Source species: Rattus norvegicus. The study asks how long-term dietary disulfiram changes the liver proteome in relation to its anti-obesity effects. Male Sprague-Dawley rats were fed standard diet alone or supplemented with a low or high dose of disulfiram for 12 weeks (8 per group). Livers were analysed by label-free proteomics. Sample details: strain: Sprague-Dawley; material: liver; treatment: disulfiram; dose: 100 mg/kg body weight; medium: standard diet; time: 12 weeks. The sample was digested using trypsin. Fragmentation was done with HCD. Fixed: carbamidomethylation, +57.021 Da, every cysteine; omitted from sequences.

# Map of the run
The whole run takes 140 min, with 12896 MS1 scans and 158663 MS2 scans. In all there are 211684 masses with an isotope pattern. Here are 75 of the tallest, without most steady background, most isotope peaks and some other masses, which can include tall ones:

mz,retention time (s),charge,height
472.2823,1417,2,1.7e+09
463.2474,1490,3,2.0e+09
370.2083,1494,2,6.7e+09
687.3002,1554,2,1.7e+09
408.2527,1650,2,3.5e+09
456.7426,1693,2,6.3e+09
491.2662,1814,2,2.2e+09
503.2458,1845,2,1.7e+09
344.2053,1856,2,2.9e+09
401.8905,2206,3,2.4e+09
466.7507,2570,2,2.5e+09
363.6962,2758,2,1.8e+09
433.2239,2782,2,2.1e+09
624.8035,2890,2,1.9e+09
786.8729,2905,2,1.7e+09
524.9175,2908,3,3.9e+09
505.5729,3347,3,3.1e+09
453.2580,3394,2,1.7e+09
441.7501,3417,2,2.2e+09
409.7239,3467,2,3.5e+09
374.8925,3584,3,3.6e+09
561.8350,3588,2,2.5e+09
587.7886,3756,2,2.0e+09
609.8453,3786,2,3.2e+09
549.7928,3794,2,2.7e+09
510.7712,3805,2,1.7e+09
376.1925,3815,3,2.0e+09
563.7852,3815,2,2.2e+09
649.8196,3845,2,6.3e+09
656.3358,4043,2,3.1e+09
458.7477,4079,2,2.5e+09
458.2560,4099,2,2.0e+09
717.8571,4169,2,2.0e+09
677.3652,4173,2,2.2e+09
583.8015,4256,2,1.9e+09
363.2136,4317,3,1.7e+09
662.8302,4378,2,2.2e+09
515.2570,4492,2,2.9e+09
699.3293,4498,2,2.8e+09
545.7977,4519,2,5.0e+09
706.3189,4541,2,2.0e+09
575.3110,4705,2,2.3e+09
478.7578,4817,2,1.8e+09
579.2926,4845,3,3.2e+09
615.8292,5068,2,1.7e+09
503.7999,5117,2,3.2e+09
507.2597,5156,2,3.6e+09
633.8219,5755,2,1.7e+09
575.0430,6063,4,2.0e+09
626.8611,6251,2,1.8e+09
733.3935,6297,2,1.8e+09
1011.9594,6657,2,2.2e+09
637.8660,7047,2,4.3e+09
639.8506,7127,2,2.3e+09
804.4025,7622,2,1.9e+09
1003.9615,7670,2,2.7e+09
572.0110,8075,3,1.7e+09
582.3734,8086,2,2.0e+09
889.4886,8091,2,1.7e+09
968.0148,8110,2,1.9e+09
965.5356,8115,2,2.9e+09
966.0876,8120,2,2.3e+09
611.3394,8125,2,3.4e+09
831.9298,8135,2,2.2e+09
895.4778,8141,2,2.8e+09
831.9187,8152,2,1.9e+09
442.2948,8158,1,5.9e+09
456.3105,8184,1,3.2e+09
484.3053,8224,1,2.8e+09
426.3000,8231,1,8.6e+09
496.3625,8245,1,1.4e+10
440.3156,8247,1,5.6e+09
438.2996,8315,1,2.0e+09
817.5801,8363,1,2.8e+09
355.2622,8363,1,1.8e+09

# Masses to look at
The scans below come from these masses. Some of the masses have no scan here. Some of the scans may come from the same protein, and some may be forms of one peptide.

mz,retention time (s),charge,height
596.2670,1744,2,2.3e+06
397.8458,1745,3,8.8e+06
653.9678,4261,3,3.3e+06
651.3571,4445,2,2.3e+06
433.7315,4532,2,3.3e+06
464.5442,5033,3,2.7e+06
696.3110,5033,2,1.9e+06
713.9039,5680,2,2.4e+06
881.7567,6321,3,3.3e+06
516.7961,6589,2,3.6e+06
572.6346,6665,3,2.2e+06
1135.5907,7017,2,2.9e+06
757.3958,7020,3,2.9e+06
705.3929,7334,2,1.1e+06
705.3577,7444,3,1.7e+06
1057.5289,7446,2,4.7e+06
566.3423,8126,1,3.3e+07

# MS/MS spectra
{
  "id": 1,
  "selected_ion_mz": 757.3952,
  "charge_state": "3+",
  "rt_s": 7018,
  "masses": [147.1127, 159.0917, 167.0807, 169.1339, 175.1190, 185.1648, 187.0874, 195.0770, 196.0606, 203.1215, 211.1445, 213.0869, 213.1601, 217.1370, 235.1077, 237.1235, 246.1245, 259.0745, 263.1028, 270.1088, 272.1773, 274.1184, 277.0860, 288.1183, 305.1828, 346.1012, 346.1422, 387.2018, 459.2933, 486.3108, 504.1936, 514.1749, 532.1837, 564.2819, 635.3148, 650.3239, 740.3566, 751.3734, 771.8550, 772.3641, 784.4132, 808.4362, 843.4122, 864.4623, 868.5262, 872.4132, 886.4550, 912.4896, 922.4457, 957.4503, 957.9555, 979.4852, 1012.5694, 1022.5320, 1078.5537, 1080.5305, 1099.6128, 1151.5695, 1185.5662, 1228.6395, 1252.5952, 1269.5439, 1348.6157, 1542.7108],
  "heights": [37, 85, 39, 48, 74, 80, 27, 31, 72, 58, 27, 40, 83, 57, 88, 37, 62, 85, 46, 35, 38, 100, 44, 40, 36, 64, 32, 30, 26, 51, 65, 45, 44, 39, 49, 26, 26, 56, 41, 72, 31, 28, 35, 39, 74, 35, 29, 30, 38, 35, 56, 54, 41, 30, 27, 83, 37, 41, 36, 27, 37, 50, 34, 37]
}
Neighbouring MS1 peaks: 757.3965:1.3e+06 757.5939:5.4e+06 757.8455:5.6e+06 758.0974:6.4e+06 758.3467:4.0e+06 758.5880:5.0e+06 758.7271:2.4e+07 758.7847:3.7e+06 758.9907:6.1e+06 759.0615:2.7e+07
Matched peaks: y1 147.1127, y4 459.2933, y8 868.5262, y10 1012.5694, y11 1099.6128, b2 213.1601, b8 872.4132, a2 185.1648
Assignment: VLVMDEGQVAESGSPAQLLAQK
Est. probability: 90%
Alternatives: none close

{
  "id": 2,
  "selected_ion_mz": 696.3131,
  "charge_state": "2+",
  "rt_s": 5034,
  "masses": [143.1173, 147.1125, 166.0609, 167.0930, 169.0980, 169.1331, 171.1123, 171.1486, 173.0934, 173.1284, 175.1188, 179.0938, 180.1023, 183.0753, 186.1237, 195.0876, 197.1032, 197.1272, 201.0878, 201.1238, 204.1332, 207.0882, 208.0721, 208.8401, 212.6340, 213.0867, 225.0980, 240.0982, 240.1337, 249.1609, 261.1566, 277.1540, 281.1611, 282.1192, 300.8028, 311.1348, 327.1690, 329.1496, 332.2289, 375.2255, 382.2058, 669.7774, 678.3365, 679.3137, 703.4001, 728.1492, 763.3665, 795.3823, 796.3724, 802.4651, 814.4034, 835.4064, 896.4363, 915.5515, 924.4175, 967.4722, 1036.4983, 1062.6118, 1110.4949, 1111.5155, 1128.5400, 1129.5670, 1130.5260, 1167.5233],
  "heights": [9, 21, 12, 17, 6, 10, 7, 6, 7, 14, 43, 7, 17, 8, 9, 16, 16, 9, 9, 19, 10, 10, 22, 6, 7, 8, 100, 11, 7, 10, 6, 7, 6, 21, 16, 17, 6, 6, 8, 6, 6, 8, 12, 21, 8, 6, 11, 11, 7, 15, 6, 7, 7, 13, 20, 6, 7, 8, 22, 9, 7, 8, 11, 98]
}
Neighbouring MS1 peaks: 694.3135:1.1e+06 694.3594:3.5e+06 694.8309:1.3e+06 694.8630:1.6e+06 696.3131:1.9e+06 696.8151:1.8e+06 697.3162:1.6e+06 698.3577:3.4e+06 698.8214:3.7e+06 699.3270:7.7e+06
Matched peaks: y1 175.1188, y6 795.3823, y7 924.4175, y8 1110.4949, y9 1167.5233, b2 225.0980, b3 282.1192, b2-H2O 207.0882, a2 197.1032
Assignment: SHGWECAFLER
Est. probability: 99%
Alternatives: none close

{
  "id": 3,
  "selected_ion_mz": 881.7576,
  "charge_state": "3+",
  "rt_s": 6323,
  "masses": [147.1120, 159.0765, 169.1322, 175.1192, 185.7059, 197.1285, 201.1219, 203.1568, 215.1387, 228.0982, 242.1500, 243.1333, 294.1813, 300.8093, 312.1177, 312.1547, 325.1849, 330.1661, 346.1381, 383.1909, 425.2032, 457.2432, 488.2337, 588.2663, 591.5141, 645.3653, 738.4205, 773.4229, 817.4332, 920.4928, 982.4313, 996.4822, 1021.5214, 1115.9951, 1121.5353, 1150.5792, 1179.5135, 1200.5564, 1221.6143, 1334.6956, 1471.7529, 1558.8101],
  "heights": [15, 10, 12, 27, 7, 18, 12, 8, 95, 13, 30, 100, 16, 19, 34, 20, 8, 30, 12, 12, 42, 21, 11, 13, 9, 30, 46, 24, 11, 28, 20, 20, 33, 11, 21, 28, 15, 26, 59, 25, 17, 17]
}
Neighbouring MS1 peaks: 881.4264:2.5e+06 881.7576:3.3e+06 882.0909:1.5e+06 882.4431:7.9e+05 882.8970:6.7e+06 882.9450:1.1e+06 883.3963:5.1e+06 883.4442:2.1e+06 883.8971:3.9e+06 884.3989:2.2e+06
Matched peaks: y1 175.1192, y6 645.3653, y7 773.4229, y8 920.4928, y10 1150.5792, y11 1221.6143, y12 1334.6956, y13 1471.7529, y14 1558.8101, y18^2+ 996.4822, y20^2+ 1121.5353, y22^2+ 1200.5564, b2 243.1333, b3 330.1661, b5 488.2337, b3-H2O 312.1547, b4-H2O 383.1909, a2 215.1387, int SA 159.0765
Assignment: LESASYSSVCSHLAETFQGSQVVR picked at isotope +1
Est. probability: 99%
Alternatives: none close

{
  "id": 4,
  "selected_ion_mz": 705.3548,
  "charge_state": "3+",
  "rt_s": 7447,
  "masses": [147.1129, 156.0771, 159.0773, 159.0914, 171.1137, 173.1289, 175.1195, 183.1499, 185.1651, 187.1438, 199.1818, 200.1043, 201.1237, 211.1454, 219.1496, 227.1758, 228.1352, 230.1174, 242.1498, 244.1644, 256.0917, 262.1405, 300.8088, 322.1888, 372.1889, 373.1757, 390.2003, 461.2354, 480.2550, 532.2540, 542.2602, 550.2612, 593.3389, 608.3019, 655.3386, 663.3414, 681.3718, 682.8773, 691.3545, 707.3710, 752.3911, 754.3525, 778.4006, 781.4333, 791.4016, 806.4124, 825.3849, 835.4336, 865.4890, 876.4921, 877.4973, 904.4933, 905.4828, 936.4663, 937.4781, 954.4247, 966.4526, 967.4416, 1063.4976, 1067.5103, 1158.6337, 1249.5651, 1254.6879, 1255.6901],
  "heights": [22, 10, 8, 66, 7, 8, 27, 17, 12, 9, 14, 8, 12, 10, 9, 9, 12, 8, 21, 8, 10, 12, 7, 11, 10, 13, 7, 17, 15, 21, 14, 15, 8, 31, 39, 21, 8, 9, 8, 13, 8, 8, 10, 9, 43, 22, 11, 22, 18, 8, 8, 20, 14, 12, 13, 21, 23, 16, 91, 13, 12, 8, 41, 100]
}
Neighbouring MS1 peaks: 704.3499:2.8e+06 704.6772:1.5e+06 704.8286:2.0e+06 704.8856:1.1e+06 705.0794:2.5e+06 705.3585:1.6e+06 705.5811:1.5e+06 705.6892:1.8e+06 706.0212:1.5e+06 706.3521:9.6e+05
Matched peaks: y1 175.1195, y2 322.1888, y7 806.4124, y8 966.4526, y9 1063.4976, y9^2+ 532.2540, y10 1249.5651, b2 211.1454, b7 655.3386, b8 752.3911, b9 865.4890, a2 183.1499, int IEF 390.2003, int PSSAAQ 542.2602, immonium W 159.0914
Assignment: LPSSAAQPLWPCGGQIEFR
Est. probability: 99%
Alternatives: none close

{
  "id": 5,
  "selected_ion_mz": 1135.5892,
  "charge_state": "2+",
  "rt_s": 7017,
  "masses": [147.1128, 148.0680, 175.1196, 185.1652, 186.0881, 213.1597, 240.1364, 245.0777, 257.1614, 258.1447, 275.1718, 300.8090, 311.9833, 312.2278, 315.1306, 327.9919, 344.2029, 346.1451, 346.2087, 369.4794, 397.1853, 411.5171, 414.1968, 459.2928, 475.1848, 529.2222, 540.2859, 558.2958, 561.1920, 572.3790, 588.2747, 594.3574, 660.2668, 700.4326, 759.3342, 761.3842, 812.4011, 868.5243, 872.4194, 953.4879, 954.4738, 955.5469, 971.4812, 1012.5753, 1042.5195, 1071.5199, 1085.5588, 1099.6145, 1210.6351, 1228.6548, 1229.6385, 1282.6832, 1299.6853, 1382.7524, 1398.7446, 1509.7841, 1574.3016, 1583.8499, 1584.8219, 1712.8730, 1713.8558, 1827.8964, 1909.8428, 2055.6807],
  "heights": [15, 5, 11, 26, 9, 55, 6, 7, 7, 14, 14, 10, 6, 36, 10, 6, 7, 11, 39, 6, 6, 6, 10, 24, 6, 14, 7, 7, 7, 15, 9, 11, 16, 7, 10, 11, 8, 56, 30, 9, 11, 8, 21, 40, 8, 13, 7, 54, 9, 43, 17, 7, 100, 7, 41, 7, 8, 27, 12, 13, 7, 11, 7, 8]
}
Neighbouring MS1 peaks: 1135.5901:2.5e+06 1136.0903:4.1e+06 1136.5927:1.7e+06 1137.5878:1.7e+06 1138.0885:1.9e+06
Same neutral mass as scan 1, at another charge and at about the same time. Recurring here: that scan's b2, b8, y1, y4, y8, y10 and y11.
Matched peaks: y1 147.1128, y2 275.1718, y3 346.2087, y4 459.2928, y5 572.3790, y6 700.4326, y8 868.5243, y9 955.5469, y10 1012.5753, y11 1099.6145, y12 1228.6548, y13 1299.6853, y14 1398.7446, y16 1583.8499, y17 1712.8730, y18 1827.8964, b2 213.1597, b3 312.2278, b5 558.2958, b8 872.4194, b9 971.4812, b10 1042.5195, y2-H2O 257.1614, y2-NH3 258.1447, y12-H2O 1210.6351, y13-NH3 1282.6832, y15-NH3 1509.7841, b5-H2O 540.2859, b9-H2O 953.4879, b9-NH3 954.4738, a2 185.1652, int GQ 186.0881, int DE 245.0777, int EGQ 315.1306, int LVM 344.2029, int VMD 346.1451, int EGQV 414.1968, int VMDE 475.1848, int PAQLLA 594.3574
Assignment: VLVMDEGQVAESGSPAQLLAQK
Est. probability: 99%
Alternatives: none close

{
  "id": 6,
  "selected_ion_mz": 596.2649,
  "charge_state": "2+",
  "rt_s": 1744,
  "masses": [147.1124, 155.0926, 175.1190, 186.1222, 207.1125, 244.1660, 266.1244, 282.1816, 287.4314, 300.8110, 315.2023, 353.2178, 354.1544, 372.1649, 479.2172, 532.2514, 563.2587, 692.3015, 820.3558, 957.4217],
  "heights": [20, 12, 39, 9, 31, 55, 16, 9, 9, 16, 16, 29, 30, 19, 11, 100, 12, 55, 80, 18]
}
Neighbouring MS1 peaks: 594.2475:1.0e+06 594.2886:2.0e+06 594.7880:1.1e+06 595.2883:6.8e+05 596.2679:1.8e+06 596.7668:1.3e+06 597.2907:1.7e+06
Matched peaks: y1 175.1190, y4 563.2587, y5 692.3015, y6 820.3558, y7 957.4217, y7^2+ 479.2172, b3 372.1649, b3-H2O 354.1544, a2 207.1125, int HQ 266.1244
Assignment: SFHQEEQMR
Est. probability: 99%
Alternatives: none close

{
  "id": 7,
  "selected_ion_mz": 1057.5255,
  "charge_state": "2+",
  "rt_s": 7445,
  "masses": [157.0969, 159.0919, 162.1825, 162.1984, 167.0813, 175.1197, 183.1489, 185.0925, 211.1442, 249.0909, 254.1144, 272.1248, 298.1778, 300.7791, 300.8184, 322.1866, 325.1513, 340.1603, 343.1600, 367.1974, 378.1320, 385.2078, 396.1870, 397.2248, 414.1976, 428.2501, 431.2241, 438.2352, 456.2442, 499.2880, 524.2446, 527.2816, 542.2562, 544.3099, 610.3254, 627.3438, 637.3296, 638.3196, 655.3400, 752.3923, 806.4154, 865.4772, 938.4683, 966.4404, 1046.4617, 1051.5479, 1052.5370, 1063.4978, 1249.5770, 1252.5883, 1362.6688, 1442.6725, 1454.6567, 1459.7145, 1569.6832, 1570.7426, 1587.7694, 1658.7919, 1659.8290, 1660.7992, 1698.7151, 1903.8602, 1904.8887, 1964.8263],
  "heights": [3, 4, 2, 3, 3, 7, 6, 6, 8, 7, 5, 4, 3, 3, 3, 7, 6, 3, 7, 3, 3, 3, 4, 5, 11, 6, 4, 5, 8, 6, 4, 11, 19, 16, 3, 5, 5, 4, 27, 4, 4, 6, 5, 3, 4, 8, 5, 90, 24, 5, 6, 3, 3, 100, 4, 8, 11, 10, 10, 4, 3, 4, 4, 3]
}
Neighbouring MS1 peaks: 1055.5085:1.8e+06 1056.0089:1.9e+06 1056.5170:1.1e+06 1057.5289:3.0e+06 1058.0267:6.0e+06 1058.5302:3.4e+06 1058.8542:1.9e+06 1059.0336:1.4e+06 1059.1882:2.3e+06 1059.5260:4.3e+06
The same neutral mass as scan 4, at another charge and at about the same time. The peaks in common include scan 4's b8, b9, y1, y2, y7, y8, y9 and y10.
Matched peaks: y1 175.1197, y2 322.1866, y7 806.4154, y8 966.4404, y9 1063.4978, y10 1249.5770, y11 1362.6688, y12 1459.7145, y13 1587.7694, b2 211.1442, b3 298.1778, b4 385.2078, b5 456.2442, b6 527.2816, b7 655.3400, b8 752.3923, b9 865.4772, b10 1051.5479, y9-NH3 1046.4617, y13-NH3 1570.7426, b4-H2O 367.1974, b5-H2O 438.2352, b7-H2O 637.3296, b7-NH3 638.3196, a2 183.1489, a5 428.2501, a6 499.2880, a7 627.3438, int PS-CO 157.0969, int PS-H2O 167.0813, int PS 185.0925, int PSS-H2O 254.1144, int PSS 272.1248, int PSSA 343.1600, int PLW 397.2248, int PSSAA 414.1976, int PSSAAQ 542.2562, immonium W 159.0919
Assignment: LPSSAAQPLWPCGGQIEFR
Est. probability: 99%
Alternatives: none close

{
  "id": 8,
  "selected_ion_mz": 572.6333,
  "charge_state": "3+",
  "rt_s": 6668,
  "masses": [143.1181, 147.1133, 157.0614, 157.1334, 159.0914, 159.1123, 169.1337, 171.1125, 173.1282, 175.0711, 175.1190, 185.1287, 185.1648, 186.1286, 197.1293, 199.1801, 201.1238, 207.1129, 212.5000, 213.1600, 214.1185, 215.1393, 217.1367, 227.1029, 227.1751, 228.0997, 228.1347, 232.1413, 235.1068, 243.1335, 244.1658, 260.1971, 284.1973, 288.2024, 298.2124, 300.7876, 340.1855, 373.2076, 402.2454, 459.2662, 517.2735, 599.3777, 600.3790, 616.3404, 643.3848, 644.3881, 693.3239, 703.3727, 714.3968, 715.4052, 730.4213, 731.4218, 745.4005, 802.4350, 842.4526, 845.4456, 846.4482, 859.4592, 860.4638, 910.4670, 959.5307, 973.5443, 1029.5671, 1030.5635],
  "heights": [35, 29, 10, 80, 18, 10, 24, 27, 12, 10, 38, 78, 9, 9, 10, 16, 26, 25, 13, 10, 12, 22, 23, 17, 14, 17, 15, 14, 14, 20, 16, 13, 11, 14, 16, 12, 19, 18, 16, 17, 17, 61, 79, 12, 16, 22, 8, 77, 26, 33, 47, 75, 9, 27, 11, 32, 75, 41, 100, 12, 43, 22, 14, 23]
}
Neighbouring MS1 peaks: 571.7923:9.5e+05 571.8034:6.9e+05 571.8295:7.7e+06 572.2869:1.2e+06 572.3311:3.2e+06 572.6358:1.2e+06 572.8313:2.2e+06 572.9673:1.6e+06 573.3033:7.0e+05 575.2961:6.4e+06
Matched peaks: y1 175.1190, y3 402.2454, y4 517.2735, y5 616.3404, y6 703.3727, y7 802.4350, y9 1029.5671, b2 175.0711, b2-H2O 157.0614, b3-H2O 228.0997
Assignment: SSAAGDVVNLVSVDVQR
Est. probability: 90%
Alternatives: none close

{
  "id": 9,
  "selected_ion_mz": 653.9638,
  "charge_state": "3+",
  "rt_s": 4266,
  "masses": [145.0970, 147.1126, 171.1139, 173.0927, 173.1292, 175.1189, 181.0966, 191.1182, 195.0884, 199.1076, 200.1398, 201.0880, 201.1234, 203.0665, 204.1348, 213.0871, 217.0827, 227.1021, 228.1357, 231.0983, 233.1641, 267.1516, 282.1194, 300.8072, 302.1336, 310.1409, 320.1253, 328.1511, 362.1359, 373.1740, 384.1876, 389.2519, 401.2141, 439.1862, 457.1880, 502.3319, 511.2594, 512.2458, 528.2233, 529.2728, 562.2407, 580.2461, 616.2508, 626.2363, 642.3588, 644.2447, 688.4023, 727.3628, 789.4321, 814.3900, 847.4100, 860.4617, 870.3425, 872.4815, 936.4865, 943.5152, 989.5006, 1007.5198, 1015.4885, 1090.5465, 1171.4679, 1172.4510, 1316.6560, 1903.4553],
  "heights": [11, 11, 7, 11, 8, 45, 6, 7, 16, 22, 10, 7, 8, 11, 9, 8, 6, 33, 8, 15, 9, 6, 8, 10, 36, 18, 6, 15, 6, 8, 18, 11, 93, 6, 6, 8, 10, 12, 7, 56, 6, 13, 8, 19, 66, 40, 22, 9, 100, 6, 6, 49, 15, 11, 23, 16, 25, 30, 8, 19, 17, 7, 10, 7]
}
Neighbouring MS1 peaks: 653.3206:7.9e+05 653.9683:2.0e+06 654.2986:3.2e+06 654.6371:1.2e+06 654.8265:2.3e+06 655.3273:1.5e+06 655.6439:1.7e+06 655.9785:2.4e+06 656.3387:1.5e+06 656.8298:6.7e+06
Matched peaks: y1 175.1189, y3 401.2141, y4 529.2728, y5 642.3588, y6 789.4321, y7 860.4617, y8 989.5006, y9 1090.5465, y11 1316.6560, b2 195.0884, b3 282.1194, b7 644.2447, b9 870.3425, b12 1171.4679, y3-NH3 384.1876, y4-H2O 511.2594, y4-NH3 512.2458, b7-CH4SO 580.2461, b7-H2O 626.2363, a7 616.2508, int TP-CO 171.1139, int EA-CO 173.0927, int TP-H2O 181.0966, int TP 199.1076, int EA 201.0880, int ET-H2O 213.0871, int PE 227.1021, int ET 231.0983, int TEA 302.1336, int TPE-H2O 310.1409, int TPE 328.1511
Assignment: GHSGM[Oxidation]GTPETEAFLQPER
Est. probability: 90%
Alternatives: none close

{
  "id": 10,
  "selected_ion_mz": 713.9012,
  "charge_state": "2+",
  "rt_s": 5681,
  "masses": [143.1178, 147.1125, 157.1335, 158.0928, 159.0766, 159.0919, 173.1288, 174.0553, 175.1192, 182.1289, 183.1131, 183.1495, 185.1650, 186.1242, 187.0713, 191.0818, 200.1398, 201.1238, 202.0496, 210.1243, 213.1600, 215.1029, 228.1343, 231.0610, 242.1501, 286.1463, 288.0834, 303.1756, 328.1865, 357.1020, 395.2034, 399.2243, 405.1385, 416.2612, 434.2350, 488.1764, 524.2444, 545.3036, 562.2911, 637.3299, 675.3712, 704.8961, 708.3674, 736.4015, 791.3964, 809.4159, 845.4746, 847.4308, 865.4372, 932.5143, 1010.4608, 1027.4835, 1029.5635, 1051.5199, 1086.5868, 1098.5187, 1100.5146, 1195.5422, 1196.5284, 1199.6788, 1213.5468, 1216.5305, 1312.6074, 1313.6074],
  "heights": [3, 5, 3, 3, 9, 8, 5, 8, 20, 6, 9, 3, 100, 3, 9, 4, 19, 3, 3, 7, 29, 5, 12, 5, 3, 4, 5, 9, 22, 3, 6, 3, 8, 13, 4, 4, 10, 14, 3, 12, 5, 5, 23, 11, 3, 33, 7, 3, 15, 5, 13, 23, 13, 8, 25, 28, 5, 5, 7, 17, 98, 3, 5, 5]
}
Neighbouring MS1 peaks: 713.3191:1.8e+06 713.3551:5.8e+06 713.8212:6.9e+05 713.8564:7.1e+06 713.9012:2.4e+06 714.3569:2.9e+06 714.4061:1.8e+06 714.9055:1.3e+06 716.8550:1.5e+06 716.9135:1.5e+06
Matched peaks: y1 175.1192, y4 434.2350, y5 562.2911, y6 675.3712, y8 845.4746, y9 932.5143, y10 1029.5635, y11 1086.5868, y12 1199.6788, b2 228.1343, y1-NH3 158.0928, b2-H2O 210.1243, a2 200.1398, precursor-H2O^2+ 704.8961
Assignment: QVIGPSGLLQGTTR
Est. probability: 90%
Alternatives: none close

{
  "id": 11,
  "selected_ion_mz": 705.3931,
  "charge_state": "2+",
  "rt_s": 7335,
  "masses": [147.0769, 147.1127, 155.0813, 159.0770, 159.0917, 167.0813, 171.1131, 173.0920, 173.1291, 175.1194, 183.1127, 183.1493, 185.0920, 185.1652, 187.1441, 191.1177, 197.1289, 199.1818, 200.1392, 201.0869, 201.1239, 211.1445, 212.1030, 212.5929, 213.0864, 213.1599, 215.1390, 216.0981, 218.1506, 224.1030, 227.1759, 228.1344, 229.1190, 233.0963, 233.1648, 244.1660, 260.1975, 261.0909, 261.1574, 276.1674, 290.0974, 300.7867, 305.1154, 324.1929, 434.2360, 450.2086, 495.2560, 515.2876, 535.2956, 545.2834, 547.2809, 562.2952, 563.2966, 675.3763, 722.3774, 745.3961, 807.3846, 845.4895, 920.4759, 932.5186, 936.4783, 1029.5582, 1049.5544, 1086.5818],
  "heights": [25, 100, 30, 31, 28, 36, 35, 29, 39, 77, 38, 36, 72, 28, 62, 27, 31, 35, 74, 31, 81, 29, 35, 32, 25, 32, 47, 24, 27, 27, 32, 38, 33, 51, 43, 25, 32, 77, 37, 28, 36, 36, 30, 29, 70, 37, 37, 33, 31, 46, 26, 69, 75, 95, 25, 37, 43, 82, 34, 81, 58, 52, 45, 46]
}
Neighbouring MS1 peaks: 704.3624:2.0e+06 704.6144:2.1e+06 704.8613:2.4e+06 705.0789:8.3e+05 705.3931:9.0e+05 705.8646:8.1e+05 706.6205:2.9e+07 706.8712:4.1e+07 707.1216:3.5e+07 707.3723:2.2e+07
Against scan 10, this peptide measures about 17.02 Da lighter. Shared peaks include that scan's y1, y4, y5, y6, y8, y9, y10 and y11.
Matched peaks: y1 175.1194, y2 276.1674, y4 434.2360, y5 562.2952, y6 675.3763, y8 845.4895, y9 932.5186, y10 1029.5582, y10^2+ 515.2876, y11 1086.5818, b3 324.1929, b6-H2O 547.2809, a2 183.1127
Assignment: [Gln->pyro-Glu]-QVIGPSGLLQGTTR
Est. probability: 99%
Alternatives: none close

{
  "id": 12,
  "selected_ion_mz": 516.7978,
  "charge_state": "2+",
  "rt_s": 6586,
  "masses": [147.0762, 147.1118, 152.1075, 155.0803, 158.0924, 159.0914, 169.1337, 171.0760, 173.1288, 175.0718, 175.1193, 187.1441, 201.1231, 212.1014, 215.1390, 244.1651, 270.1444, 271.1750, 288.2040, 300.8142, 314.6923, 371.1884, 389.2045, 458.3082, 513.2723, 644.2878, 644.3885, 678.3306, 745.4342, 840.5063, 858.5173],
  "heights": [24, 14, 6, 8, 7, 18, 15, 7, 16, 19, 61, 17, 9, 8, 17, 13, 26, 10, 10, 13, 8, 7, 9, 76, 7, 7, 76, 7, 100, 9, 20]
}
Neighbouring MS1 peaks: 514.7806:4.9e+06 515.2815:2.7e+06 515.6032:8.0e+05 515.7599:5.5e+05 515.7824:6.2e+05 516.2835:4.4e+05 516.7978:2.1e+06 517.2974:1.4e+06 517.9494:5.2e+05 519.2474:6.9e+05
Matched peaks: y1 175.1193, y2 288.2040, y4 458.3082, y5 644.3885, y6 745.4342, y7 858.5173, b2 175.0718, b4 389.2045, y1-NH3 158.0924, y2-NH3 271.1750, y7-H2O 840.5063, b3-H2O 270.1444, b4-H2O 371.1884, a2 147.0762, int SL-CO 173.1288, int LT-CO 187.1441, int SL 201.1231, int LT 215.1390, immonium W 159.0914
Assignment: SSLTWGLLR
Est. probability: 99%
Alternatives: none close

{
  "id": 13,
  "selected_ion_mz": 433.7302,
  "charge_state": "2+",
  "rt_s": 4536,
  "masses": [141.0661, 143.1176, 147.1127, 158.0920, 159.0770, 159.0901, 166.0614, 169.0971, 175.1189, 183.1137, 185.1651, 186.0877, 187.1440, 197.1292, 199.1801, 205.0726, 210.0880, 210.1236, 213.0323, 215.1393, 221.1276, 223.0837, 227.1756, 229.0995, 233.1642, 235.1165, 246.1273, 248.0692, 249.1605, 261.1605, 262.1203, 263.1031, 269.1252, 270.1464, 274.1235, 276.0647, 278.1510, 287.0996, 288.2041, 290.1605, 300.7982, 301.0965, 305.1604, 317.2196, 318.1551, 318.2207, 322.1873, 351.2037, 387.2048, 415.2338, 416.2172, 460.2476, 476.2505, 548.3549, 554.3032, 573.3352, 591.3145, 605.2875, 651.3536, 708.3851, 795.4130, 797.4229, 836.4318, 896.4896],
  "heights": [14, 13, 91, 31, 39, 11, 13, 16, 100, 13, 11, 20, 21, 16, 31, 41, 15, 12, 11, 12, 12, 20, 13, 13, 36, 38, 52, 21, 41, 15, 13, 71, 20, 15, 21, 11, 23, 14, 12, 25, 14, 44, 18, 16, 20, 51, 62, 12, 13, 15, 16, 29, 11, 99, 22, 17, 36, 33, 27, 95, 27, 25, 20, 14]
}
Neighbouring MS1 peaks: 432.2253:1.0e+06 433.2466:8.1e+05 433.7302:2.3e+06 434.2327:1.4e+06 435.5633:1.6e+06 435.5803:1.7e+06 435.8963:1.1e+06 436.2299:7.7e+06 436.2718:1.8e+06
Matched peaks: y1 175.1189, y2 322.1873, y4 548.3549, y5 708.3851, y6 795.4130, b2 159.0770, y1-NH3 158.0920, y2-NH3 305.1604, b2-H2O 141.0661, b3-H2O 301.0965, int CLL 387.2048
Assignment: ASCLLFR
Est. probability: 90%
Alternatives: none close

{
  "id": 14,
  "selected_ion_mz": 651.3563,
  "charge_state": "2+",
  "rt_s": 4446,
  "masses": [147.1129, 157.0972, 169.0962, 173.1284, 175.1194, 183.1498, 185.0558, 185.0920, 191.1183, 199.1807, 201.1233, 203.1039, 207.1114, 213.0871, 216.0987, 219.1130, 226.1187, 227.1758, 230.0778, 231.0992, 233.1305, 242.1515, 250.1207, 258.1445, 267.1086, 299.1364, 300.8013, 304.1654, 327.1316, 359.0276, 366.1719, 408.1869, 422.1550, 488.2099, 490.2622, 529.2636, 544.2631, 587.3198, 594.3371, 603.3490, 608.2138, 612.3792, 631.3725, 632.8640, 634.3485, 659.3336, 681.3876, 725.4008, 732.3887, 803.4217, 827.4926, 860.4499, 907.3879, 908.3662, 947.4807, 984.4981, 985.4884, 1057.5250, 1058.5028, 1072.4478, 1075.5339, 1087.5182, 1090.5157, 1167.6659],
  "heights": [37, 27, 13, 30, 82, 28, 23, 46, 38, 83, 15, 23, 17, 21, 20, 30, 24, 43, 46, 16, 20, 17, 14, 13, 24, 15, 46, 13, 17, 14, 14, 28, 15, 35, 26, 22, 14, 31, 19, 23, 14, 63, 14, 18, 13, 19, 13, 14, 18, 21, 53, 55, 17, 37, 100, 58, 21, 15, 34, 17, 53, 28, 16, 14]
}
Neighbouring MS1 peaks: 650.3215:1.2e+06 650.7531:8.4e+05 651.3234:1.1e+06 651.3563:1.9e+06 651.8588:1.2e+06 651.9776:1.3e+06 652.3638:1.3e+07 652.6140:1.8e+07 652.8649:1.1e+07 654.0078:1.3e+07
Matched peaks: y1 175.1194, y2 304.1654, y4 490.2622, y5 603.3490, y6 732.3887, y7 803.4217, y8 860.4499, y9 947.4807, y10 1075.5339, b2 227.1758, y10-H2O 1057.5250, y10-NH3 1058.5028, y10-H2O^2+ 529.2636, a2 199.1807, int SGA 216.0987
Assignment: LLQSGAELSVER
Est. probability: 99%
Alternatives: none close

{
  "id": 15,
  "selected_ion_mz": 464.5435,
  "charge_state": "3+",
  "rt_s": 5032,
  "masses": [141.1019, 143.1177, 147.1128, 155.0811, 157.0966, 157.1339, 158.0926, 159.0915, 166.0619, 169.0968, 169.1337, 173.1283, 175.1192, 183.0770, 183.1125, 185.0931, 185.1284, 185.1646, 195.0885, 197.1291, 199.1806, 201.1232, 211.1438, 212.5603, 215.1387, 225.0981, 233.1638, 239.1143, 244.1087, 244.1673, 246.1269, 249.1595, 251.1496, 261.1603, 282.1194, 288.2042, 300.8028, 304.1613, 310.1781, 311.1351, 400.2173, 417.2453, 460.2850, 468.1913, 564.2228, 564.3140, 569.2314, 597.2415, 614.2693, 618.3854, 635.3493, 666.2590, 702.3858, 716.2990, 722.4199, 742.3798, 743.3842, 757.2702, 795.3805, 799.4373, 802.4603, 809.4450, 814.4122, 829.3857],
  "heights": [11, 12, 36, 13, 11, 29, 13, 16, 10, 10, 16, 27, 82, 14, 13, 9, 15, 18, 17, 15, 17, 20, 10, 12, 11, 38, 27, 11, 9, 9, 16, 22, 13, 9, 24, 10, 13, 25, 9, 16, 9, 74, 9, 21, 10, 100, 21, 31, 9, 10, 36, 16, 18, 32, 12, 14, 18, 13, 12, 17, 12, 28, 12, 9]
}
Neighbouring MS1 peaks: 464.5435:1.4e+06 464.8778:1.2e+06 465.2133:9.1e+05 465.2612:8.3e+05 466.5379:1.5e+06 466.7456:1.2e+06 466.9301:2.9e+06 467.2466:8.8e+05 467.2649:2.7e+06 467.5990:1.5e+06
The same neutral mass as scan 2, at another charge and at about the same time. Recurring here: scan 2's b2, b3, y1 and y6.
Matched peaks: y1 175.1192, y2 304.1613, y3 417.2453, y4 564.3140, y5 635.3493, y6 795.3805, b2 225.0981, b3 282.1194, b5 597.2415, b6 757.2702, y1-NH3 158.0926, y3-NH3 400.2173, immonium W 159.0915
Assignment: SHGWECAFLER
Est. probability: 99%
Alternatives: none close

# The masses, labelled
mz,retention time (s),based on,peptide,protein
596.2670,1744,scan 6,SFHQEEQMR,Abcc6
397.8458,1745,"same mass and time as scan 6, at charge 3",SFHQEEQMR,Abcc6
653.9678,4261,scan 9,GHSGM[Oxidation]GTPETEAFLQPER,Abcc6
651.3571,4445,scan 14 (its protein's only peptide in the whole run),LLQSGAELSVER,Dym (rests on one peptide)
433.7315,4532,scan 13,ASCLLFR,Abcc6
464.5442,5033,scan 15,SHGWECAFLER,Abcc6
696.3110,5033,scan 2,SHGWECAFLER,Abcc6
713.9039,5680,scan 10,QVIGPSGLLQGTTR,Abcc6
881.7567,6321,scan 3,LESASYSSVCSHLAETFQGSQVVR picked at isotope +1,Abcc6
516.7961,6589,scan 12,SSLTWGLLR,Abcc6
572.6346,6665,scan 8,SSAAGDVVNLVSVDVQR,Abcc6
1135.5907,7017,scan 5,VLVMDEGQVAESGSPAQLLAQK,Abcc6
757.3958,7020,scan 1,VLVMDEGQVAESGSPAQLLAQK,Abcc6
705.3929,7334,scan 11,[Gln->pyro-Glu]-QVIGPSGLLQGTTR,Abcc6
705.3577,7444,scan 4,LPSSAAQPLWPCGGQIEFR,Abcc6
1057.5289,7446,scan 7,LPSSAAQPLWPCGGQIEFR,Abcc6
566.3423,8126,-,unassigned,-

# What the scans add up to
- Scans 1, 2, 3, 4, 5, 6, 7, 8, 9, 10, 11, 12, 13 and 15: 10 peptides of ATP-binding cassette sub-family C member 6 (Abcc6, O88269). These scans cover residues 274-291, 401-417, 472-480, 501-511, 792-805, 1015-1021, 1114-1137, 1249-1267, 1305-1313 and 1468-1489 of its 1502 residues.